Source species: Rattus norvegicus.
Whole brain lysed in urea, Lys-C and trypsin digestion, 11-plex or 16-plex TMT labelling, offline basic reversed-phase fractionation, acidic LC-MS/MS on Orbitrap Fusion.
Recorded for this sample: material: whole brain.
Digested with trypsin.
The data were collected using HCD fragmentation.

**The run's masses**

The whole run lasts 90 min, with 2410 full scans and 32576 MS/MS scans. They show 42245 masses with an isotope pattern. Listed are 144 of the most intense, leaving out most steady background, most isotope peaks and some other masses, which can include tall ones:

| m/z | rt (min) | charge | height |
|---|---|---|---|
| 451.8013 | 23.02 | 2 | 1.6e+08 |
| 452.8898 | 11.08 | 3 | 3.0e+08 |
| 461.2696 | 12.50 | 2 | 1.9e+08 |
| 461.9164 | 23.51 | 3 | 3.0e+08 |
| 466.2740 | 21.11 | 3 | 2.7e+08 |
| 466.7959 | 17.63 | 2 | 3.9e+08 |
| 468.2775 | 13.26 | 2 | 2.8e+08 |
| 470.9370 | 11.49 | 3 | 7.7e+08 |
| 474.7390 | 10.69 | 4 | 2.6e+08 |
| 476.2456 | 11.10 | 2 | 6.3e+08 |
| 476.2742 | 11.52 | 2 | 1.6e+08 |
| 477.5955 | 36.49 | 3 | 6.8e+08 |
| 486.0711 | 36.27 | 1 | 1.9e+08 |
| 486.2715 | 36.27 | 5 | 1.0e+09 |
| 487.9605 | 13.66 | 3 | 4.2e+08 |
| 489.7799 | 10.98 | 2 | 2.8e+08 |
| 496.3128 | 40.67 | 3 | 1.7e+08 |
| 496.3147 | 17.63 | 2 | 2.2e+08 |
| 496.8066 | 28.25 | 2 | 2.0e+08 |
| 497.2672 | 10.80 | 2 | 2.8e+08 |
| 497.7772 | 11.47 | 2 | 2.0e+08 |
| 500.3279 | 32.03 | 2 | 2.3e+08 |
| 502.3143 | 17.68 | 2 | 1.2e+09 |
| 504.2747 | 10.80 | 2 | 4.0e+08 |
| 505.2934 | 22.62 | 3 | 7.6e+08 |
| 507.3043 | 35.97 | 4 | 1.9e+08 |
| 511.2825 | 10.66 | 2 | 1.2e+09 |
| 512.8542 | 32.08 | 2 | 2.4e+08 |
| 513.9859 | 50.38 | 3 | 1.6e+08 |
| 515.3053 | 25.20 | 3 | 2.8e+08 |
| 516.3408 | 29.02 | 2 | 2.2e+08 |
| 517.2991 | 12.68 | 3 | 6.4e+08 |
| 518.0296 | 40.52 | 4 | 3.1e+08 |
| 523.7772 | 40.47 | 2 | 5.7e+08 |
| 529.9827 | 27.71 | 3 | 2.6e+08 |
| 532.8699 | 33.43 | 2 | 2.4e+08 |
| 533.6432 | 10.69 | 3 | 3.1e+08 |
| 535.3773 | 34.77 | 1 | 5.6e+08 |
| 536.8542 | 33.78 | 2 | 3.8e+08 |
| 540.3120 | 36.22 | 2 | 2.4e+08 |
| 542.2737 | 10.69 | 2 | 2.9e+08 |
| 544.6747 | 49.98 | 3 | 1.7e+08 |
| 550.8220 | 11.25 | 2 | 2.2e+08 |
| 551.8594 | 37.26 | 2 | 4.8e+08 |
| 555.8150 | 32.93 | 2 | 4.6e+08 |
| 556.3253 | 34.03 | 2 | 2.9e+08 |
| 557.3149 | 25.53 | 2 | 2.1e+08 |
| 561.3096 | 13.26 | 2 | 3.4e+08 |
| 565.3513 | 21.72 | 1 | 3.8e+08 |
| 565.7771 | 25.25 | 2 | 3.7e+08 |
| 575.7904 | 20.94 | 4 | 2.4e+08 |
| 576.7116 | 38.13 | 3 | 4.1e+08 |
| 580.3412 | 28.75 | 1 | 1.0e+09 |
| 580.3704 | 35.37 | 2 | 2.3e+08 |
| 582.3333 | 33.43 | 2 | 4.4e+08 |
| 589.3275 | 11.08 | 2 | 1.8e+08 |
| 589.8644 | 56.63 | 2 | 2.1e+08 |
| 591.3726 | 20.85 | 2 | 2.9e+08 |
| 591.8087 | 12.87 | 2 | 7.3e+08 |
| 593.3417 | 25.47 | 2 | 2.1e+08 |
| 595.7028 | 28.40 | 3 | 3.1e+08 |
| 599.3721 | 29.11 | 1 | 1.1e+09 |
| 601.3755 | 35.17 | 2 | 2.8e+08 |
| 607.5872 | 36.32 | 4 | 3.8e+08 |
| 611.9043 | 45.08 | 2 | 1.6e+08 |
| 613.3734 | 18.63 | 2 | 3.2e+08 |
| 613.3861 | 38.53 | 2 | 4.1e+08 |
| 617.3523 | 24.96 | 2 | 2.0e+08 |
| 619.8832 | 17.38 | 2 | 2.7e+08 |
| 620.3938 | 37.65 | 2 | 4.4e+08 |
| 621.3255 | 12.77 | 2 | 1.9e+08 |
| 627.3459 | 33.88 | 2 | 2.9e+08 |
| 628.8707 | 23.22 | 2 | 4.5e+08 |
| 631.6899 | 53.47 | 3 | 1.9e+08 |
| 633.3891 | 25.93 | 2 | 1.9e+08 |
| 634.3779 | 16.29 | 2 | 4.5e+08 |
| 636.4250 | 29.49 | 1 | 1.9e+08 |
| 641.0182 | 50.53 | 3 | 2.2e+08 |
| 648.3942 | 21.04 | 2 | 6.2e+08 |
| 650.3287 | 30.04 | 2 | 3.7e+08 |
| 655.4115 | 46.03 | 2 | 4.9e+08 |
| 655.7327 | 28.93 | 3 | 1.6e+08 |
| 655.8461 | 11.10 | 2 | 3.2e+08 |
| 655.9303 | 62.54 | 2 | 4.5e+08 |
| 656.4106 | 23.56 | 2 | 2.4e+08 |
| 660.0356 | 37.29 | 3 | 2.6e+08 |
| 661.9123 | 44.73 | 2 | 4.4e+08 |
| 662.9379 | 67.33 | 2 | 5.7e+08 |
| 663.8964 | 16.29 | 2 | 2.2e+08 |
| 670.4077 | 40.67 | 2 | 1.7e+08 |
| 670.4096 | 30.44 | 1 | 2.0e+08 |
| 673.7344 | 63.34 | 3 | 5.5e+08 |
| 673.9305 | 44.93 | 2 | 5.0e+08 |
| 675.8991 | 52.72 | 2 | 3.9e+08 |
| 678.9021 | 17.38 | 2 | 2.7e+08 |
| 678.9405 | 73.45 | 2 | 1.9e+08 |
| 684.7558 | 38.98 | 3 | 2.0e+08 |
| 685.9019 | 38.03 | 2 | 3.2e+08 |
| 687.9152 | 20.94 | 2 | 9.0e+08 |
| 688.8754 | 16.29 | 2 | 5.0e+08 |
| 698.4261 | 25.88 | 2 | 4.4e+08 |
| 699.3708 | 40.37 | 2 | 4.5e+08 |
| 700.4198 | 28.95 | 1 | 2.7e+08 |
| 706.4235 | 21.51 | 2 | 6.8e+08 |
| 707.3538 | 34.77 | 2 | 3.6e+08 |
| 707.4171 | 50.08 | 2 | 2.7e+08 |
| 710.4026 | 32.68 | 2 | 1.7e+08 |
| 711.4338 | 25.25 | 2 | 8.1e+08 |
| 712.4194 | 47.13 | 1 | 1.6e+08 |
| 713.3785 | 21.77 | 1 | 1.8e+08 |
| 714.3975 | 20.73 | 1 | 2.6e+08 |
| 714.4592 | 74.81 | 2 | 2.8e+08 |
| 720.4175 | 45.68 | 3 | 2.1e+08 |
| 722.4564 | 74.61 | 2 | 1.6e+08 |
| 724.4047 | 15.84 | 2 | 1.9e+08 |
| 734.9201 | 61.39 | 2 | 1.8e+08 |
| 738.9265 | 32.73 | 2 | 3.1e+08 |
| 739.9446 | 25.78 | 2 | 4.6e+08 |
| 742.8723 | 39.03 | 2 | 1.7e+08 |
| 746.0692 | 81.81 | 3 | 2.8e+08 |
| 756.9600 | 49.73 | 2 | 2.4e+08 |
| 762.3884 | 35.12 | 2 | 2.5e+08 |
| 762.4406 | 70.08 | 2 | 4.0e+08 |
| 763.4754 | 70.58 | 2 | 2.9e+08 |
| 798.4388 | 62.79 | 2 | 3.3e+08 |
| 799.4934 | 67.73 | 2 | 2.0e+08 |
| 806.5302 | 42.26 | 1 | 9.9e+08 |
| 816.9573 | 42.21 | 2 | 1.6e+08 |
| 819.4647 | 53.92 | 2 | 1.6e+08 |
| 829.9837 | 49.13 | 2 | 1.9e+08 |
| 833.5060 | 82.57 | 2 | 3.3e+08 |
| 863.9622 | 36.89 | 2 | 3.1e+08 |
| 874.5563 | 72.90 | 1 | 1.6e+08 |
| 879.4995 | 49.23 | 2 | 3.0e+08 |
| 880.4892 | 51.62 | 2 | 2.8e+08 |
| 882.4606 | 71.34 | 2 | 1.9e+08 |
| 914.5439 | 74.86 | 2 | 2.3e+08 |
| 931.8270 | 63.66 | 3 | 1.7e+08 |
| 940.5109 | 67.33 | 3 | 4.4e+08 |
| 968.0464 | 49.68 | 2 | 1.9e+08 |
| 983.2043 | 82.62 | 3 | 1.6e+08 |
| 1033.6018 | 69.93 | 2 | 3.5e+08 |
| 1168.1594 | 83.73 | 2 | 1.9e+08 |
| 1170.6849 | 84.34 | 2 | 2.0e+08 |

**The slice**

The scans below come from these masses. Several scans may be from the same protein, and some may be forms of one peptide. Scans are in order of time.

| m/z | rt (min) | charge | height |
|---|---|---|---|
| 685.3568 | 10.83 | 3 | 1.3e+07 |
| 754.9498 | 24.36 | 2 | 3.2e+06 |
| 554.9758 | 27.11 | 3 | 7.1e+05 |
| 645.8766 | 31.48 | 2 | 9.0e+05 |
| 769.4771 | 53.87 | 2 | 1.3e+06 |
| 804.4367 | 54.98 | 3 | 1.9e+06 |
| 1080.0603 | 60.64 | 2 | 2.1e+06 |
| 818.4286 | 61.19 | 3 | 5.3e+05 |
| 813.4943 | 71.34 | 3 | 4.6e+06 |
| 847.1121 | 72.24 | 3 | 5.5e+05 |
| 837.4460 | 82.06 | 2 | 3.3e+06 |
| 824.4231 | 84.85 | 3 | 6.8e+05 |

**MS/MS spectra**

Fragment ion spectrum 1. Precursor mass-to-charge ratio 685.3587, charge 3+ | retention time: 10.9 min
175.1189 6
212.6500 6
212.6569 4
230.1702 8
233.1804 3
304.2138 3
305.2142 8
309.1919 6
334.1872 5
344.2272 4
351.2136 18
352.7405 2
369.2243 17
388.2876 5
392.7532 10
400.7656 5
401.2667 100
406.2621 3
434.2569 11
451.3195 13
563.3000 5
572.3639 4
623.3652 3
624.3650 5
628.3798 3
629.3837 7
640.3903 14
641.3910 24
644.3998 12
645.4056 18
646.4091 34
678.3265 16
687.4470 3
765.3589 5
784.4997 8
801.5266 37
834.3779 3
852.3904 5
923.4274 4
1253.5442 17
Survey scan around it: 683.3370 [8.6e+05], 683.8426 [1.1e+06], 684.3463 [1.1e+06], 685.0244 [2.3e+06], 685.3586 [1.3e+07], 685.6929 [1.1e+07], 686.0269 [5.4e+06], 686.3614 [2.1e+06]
Putative peptide: (tmtpro)-EEDSSAGTGDPPRK(tmtpro)
Conf.: 99%
Alternatives: -
Annotated peaks: {"304.2138": "y2^2", "305.2142": "intact tag", "344.2272": "y3-NH3^2", "351.2136": "internal-PPR", "352.7405": "y3^2", "392.7532": "y4-NH3^2", "401.2667": "y4^2", "406.2621": "a1", "434.2569": "b1", "451.3195": "y1", "563.3000": "b2", "678.3265": "b3", "687.4470": "y3-NH3", "765.3589": "b4", "784.4997": "y4-NH3", "801.5266": "y4", "834.3779": "b5-H2O", "852.3904": "b5", "923.4274": "b6", "1253.5442": "b10"}

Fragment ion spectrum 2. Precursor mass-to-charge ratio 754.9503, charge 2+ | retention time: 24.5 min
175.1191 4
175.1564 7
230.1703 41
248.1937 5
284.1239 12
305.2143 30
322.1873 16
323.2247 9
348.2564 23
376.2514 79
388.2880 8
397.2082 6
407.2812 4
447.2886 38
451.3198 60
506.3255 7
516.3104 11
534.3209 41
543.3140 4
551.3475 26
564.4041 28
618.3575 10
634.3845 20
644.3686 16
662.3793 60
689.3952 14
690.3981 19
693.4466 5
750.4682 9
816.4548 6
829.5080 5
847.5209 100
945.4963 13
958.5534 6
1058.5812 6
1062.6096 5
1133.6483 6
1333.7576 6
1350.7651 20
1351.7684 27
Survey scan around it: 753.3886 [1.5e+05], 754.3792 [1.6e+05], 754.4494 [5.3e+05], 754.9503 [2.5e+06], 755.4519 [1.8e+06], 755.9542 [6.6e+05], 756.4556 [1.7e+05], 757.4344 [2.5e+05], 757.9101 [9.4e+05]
Putative peptide: (tmtpro)-AASQPGELK(tmtpro)
Conf.: 99%
Alternatives: -
Annotated peaks: {"284.1239": "internal-PGE", "305.2143": "intact tag", "348.2564": "a1", "376.2514": "b1", "397.2082": "internal-PGEL", "447.2886": "b2", "451.3198": "y1", "506.3255": "a3", "516.3104": "b3-H2O", "534.3209": "b3", "564.4041": "y2", "634.3845": "a4", "644.3686": "b4-H2O", "662.3793": "b4", "693.4466": "y3", "750.4682": "y4", "816.4548": "b6", "829.5080": "y5-H2O", "847.5209": "y5", "945.4963": "b7", "958.5534": "y6-NH3", "1058.5812": "b8", "1062.6096": "y7", "1133.6483": "y8"}

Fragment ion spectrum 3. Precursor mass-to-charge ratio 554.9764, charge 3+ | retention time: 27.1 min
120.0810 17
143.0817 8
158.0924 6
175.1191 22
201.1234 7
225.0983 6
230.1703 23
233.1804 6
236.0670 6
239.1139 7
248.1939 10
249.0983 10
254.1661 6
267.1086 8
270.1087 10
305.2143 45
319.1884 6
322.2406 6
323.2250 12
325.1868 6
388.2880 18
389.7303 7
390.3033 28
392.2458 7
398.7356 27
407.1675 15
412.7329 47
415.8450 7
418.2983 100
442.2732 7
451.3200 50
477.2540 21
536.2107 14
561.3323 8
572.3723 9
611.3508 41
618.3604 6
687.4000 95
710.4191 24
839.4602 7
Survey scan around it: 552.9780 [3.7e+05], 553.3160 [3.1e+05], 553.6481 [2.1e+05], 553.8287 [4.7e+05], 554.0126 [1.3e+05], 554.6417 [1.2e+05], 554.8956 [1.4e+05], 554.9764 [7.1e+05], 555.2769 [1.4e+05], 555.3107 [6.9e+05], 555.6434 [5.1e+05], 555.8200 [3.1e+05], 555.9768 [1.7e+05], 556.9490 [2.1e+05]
Putative peptide: (tmtpro)-LPGDHEVC(cam)K(tmtpro)
Conf.: 99%
Alternatives: -
Annotated peaks: {"239.1139": "internal-HE-CO", "249.0983": "internal-HE-H2O", "267.1086": "internal-HE", "270.1087": "internal-PGD", "305.2143": "intact tag", "390.3033": "a1", "407.1675": "internal-PGDH", "412.7329": "b5^2", "418.2983": "b1", "451.3200": "y1", "477.2540": "b6^2", "536.2107": "internal-PGDHE", "572.3723": "b3", "611.3508": "y2", "687.4000": "b4", "710.4191": "y3", "839.4602": "y4"}

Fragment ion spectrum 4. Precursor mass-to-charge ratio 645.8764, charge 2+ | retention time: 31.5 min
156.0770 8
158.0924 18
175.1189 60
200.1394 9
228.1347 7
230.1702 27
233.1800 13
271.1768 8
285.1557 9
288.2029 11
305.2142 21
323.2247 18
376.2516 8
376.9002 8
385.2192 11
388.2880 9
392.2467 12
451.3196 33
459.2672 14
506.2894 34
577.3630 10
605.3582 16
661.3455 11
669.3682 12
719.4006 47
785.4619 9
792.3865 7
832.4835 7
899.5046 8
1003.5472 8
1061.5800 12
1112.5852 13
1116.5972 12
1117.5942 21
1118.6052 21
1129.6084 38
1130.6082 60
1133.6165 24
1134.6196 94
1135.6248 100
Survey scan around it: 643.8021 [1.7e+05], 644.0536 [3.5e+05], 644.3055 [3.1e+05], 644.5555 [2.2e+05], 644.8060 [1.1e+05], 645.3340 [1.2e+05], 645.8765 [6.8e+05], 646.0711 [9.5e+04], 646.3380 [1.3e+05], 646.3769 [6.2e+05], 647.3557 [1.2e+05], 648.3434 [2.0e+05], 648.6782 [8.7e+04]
Putative peptide: (tmtpro)-SNVNIGNLR
Conf.: 99%
Alternatives: -
Annotated peaks: {"158.0924": "y1-NH3", "175.1189": "y1", "271.1768": "y2-NH3", "285.1557": "internal-NIG", "288.2029": "y2", "305.2142": "intact tag", "385.2192": "y3-NH3", "392.2467": "b1", "459.2672": "y4", "506.2894": "b2", "577.3630": "a3", "605.3582": "b3", "669.3682": "y6-NH3", "719.4006": "b4", "785.4619": "y7", "832.4835": "b5", "899.5046": "y8", "1003.5472": "b7"}

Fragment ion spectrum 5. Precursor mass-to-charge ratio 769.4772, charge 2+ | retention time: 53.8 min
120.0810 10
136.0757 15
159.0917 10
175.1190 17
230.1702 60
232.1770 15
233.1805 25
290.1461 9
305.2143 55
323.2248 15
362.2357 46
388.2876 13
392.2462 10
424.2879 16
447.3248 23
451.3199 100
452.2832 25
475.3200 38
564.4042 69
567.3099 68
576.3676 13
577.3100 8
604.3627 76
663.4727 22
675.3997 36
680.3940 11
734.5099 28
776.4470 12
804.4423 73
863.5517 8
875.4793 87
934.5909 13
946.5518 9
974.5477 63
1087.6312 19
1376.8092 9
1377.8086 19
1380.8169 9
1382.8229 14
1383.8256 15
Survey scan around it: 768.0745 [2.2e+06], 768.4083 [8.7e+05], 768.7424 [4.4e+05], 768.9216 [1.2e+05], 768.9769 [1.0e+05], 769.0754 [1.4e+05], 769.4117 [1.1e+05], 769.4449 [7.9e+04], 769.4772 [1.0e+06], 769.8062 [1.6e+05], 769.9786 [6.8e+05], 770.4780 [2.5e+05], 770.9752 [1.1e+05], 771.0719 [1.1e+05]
Putative peptide: (tmtpro)-GLEAEAVLK(tmtpro)
Conf.: 99%
Alternatives: -
Annotated peaks: {"305.2143": "intact tag", "362.2357": "b1", "447.3248": "a2", "451.3199": "y1", "475.3200": "b2", "564.4042": "y2", "576.3676": "a3", "604.3627": "b3", "663.4727": "y3", "675.3997": "b4", "734.5099": "y4", "776.4470": "a5", "804.4423": "b5", "863.5517": "y5", "875.4793": "b6", "934.5909": "y6", "946.5518": "a7", "974.5477": "b7", "1087.6312": "b8"}

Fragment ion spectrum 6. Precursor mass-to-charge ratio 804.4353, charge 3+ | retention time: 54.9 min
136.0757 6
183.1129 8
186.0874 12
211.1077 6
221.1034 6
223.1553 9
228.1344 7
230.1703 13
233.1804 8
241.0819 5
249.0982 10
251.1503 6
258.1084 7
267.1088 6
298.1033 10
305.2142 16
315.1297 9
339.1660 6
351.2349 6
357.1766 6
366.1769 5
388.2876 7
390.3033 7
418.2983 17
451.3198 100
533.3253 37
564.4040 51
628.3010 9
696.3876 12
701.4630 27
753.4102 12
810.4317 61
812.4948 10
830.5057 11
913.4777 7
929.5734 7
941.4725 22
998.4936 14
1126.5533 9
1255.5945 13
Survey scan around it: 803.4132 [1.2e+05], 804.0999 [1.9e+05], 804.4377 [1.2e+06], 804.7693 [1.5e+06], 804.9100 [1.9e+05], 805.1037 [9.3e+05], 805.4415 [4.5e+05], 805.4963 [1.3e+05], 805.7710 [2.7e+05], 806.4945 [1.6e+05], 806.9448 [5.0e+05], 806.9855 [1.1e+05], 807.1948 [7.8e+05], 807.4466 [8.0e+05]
Putative peptide: (tmtpro)-LDYGGMGQEVQVEHIK(tmtpro)
Conf.: 99%
Alternatives: -
Annotated peaks: {"136.0757": "immonium Y", "186.0874": "internal-GQ", "223.1553": "internal-HI-CO", "228.1344": "internal-VQ", "249.0982": "internal-EH-H2O", "251.1503": "internal-HI", "258.1084": "internal-QE", "267.1088": "internal-EH", "305.2142": "intact tag", "315.1297": "internal-GQE", "339.1660": "internal-QEV-H2O", "351.2349": "y3^2", "357.1766": "internal-QEV", "366.1769": "internal-VEH", "390.3033": "a1", "418.2983": "b1", "451.3198": "y1", "533.3253": "b2", "564.4040": "y2", "696.3876": "b3", "701.4630": "y3", "753.4102": "b4", "810.4317": "b5", "812.4948": "y4-H2O", "830.5057": "y4", "913.4777": "a6", "929.5734": "y5", "941.4725": "b6", "998.4936": "b7", "1126.5533": "b8", "1255.5945": "b9"}

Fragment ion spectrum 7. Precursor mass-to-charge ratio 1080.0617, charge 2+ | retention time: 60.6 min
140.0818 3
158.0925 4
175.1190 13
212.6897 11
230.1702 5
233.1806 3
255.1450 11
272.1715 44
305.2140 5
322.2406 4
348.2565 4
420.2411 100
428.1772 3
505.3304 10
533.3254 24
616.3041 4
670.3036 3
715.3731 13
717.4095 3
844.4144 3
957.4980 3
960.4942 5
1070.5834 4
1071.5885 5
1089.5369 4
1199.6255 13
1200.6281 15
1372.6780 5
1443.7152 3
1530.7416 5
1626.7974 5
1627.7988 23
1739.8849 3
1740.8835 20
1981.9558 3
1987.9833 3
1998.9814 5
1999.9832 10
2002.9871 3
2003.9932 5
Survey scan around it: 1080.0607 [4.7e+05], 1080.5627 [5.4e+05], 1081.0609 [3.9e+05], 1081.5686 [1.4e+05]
Putative peptide: (tmtpro)-DLPSAGDEILEVQSEPR
Conf.: 99%
Alternatives: -
Annotated peaks: {"158.0925": "y1-NH3", "175.1190": "y1", "255.1450": "y2-NH3", "272.1715": "y2", "305.2140": "intact tag", "420.2411": "b1", "428.1772": "internal-PSAGD", "505.3304": "a2", "533.3254": "b2", "616.3041": "y5", "715.3731": "y6", "717.4095": "b4", "844.4144": "y7", "957.4980": "y8", "960.4942": "b7", "1070.5834": "y9", "1071.5885": "y9 13C", "1089.5369": "b8", "1199.6255": "y10", "1200.6281": "y10 13C", "1626.7974": "y15", "1739.8849": "y16", "1740.8835": "b14-H2O"}

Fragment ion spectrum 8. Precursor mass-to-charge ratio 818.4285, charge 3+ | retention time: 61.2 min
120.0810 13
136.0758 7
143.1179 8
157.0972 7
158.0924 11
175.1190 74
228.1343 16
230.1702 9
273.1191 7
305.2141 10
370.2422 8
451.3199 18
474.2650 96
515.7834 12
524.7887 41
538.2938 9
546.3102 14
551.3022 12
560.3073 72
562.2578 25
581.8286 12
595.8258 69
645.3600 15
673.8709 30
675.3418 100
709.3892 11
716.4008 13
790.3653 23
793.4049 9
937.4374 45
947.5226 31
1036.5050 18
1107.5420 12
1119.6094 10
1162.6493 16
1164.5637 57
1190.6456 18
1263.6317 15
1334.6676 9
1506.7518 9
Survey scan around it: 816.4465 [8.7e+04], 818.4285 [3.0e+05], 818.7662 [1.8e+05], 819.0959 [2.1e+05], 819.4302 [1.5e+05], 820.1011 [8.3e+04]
Putative peptide: (tmtpro)-RGTGGVDTAAVGAVFDISNADR
Conf.: 99%
Alternatives: -
Annotated peaks: {"120.0810": "immonium F", "157.0972": "internal-GV", "158.0924": "y1-NH3", "175.1190": "y1", "228.1343": "internal-AVG", "273.1191": "y2-NH3", "305.2141": "intact tag", "474.2650": "b7^2", "515.7834": "b8-H2O^2", "524.7887": "b8^2", "551.3022": "b9-H2O^2", "560.3073": "b9^2", "562.2578": "y5", "595.8258": "b10^2", "645.3600": "b11^2", "673.8709": "b12^2", "675.3418": "y6", "709.3892": "b13^2", "716.4008": "b5-NH3", "790.3653": "y7", "937.4374": "y8", "947.5226": "b7", "1036.5050": "y9", "1107.5420": "y10", "1119.6094": "b9", "1162.6493": "a10", "1164.5637": "y11", "1190.6456": "b10", "1263.6317": "y12", "1334.6676": "y13", "1506.7518": "y15"}

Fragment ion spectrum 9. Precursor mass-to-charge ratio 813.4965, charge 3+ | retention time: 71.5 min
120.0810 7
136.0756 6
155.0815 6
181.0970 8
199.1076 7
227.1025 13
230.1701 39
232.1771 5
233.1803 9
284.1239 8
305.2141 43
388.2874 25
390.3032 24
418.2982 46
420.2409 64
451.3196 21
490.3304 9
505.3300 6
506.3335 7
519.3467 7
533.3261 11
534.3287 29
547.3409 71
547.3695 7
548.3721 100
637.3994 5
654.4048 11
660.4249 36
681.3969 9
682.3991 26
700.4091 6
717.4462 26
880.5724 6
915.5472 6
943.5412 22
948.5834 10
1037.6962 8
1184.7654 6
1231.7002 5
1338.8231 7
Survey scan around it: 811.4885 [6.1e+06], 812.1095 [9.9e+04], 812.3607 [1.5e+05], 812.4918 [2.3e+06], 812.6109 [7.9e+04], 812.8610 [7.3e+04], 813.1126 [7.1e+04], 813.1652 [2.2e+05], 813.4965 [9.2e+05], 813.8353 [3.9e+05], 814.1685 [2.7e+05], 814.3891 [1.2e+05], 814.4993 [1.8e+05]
Putative peptide: (tmtpro)-IEIGPEPTLFGK(tmtpro)PK(tmtpro)
Conf.: 99%
Alternatives: -
Annotated peaks: {"120.0810": "immonium F", "155.0815": "internal-GP", "181.0970": "internal-PT-H2O", "199.1076": "internal-PT", "227.1025": "internal-PE", "284.1239": "internal-GPE", "305.2141": "intact tag", "390.3032": "a1", "418.2982": "b1", "451.3196": "y1", "490.3304": "internal-GK(tmtpro)", "519.3467": "y4^2", "547.3409": "b2", "548.3721": "y2", "637.3994": "internal-FGK(tmtpro)", "660.4249": "b3", "717.4462": "b4", "915.5472": "a6", "943.5412": "b6", "948.5834": "internal-PTLFGK(tmtpro)", "1037.6962": "y4", "1184.7654": "y5"}

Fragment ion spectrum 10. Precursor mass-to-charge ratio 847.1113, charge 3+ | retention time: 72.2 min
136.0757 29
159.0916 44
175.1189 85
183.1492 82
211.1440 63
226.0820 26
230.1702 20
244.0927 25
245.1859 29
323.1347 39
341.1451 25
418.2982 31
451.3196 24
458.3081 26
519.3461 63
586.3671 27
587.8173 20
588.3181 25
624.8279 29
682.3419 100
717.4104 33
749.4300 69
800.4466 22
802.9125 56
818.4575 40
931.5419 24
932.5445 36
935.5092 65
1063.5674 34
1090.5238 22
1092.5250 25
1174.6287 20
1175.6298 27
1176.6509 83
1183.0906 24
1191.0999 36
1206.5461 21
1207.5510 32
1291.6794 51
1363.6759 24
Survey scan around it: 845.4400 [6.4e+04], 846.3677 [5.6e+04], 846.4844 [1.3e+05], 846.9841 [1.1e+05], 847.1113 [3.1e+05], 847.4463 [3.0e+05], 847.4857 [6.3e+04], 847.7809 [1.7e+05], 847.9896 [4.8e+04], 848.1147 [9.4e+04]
Putative peptide: (tmtpro)-SREQTVQDDLQWYQALVR
Conf.: 90%
Alternatives: -
Annotated peaks: {"136.0757": "immonium Y", "159.0916": "immonium W", "175.1189": "y1", "244.0927": "internal-QD", "458.3081": "y4", "586.3671": "y5", "624.8279": "b8^2", "682.3419": "b9^2", "749.4300": "y6", "802.9125": "b11^2", "935.5092": "y7", "1063.5674": "y8", "1176.6509": "y9", "1291.6794": "y10", "1363.6759": "b9"}

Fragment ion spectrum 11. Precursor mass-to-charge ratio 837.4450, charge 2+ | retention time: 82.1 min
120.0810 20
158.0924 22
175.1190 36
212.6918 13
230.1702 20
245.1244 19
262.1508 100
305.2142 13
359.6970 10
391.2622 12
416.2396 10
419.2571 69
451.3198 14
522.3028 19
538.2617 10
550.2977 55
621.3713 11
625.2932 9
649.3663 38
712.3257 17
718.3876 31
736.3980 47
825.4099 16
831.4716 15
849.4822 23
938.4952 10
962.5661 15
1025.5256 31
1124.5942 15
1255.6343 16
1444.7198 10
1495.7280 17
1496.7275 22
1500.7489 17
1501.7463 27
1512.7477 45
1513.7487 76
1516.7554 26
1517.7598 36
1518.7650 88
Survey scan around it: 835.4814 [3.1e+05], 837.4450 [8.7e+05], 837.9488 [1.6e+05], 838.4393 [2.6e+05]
Putative peptide: (tmtpro)-NMVSILSSFESR
Conf.: 99%
Alternatives: -
Annotated peaks: {"120.0810": "immonium F", "158.0924": "y1-NH3", "175.1190": "y1", "245.1244": "y2-NH3", "262.1508": "y2", "305.2142": "intact tag", "391.2622": "a1", "419.2571": "b1", "522.3028": "a2", "538.2617": "y4", "550.2977": "b2", "621.3713": "a3", "625.2932": "y5", "649.3663": "b3", "712.3257": "y6", "718.3876": "b4-H2O", "736.3980": "b4", "825.4099": "y7", "831.4716": "b5-H2O", "849.4822": "b5", "938.4952": "y8", "962.5661": "b6", "1025.5256": "y9", "1124.5942": "y10", "1255.6343": "y11"}

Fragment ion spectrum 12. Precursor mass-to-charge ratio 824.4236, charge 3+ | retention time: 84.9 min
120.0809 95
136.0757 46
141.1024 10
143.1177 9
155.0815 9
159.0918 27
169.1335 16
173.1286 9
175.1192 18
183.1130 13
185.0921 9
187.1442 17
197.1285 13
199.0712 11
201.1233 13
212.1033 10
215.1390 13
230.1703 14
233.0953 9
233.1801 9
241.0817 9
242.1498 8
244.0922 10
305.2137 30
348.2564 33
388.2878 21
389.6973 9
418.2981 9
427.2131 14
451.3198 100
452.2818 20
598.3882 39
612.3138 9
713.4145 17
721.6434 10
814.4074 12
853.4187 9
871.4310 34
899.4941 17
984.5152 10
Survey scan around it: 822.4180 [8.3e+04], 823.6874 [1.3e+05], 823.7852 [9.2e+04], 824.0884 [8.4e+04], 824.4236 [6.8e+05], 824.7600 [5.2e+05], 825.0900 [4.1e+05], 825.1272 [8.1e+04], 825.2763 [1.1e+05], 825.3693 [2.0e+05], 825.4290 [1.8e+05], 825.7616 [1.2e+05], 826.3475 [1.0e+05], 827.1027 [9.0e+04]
Putative peptide: (tmtpro)-FC(cam)TTGIDGAMTIWDFK(tmtpro)
Conf.: 99%
Alternatives: -
Annotated peaks: {"120.0809": "immonium F", "159.0918": "immonium W", "187.1442": "internal-TI-CO", "197.1285": "internal-TI-H2O", "215.1390": "internal-TI", "233.0953": "internal-MT", "244.0922": "internal-DGA", "305.2137": "intact tag", "451.3198": "y1", "452.2818": "b1", "598.3882": "y2", "612.3138": "b2", "713.4145": "y3", "814.4074": "b4", "853.4187": "b5-H2O", "871.4310": "b5", "899.4941": "y4", "984.5152": "b6"}

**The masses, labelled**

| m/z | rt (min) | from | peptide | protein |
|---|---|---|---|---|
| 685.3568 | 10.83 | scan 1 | (tmtpro)-EEDSSAGTGDPPRK(tmtpro) | Usp5 |
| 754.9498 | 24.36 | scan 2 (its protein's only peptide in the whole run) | (tmtpro)-AASQPGELK(tmtpro) | Cpe (rests on one peptide) |
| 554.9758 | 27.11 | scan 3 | (tmtpro)-LPGDHEVC(cam)K(tmtpro) | Inpp5f |
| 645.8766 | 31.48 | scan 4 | (tmtpro)-SNVNIGNLR | Inpp5f |
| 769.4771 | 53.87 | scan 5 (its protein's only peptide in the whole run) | (tmtpro)-GLEAEAVLK(tmtpro) | Gbp2 (rests on one peptide) |
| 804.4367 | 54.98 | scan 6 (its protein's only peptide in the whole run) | (tmtpro)-LDYGGMGQEVQVEHIK(tmtpro) | Cmbl (rests on one peptide) |
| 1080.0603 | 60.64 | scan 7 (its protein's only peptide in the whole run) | (tmtpro)-DLPSAGDEILEVQSEPR | Mtif2 (rests on one peptide) |
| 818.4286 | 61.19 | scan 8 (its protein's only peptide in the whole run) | (tmtpro)-RGTGGVDTAAVGAVFDISNADR | Ckm (rests on one peptide) |
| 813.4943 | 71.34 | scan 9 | (tmtpro)-IEIGPEPTLFGK(tmtpro)PK(tmtpro) | Inpp5f |
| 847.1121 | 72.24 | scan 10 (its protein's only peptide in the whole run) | (tmtpro)-SREQTVQDDLQWYQALVR | Gpr158 (rests on one peptide) |
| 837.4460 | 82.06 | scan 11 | (tmtpro)-NMVSILSSFESR | Exoc7 |
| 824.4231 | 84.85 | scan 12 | (tmtpro)-FC(cam)TTGIDGAMTIWDFK(tmtpro) | Arpc1a |

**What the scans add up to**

- Scans 3, 4 and 9: 3 peptides of Inositol polyphosphate-5-phosphatase F (Inpp5f, A0A8I5ZLP4). These scans cover residues 87-95, 684-697 and 802-810 of its 1140 residues.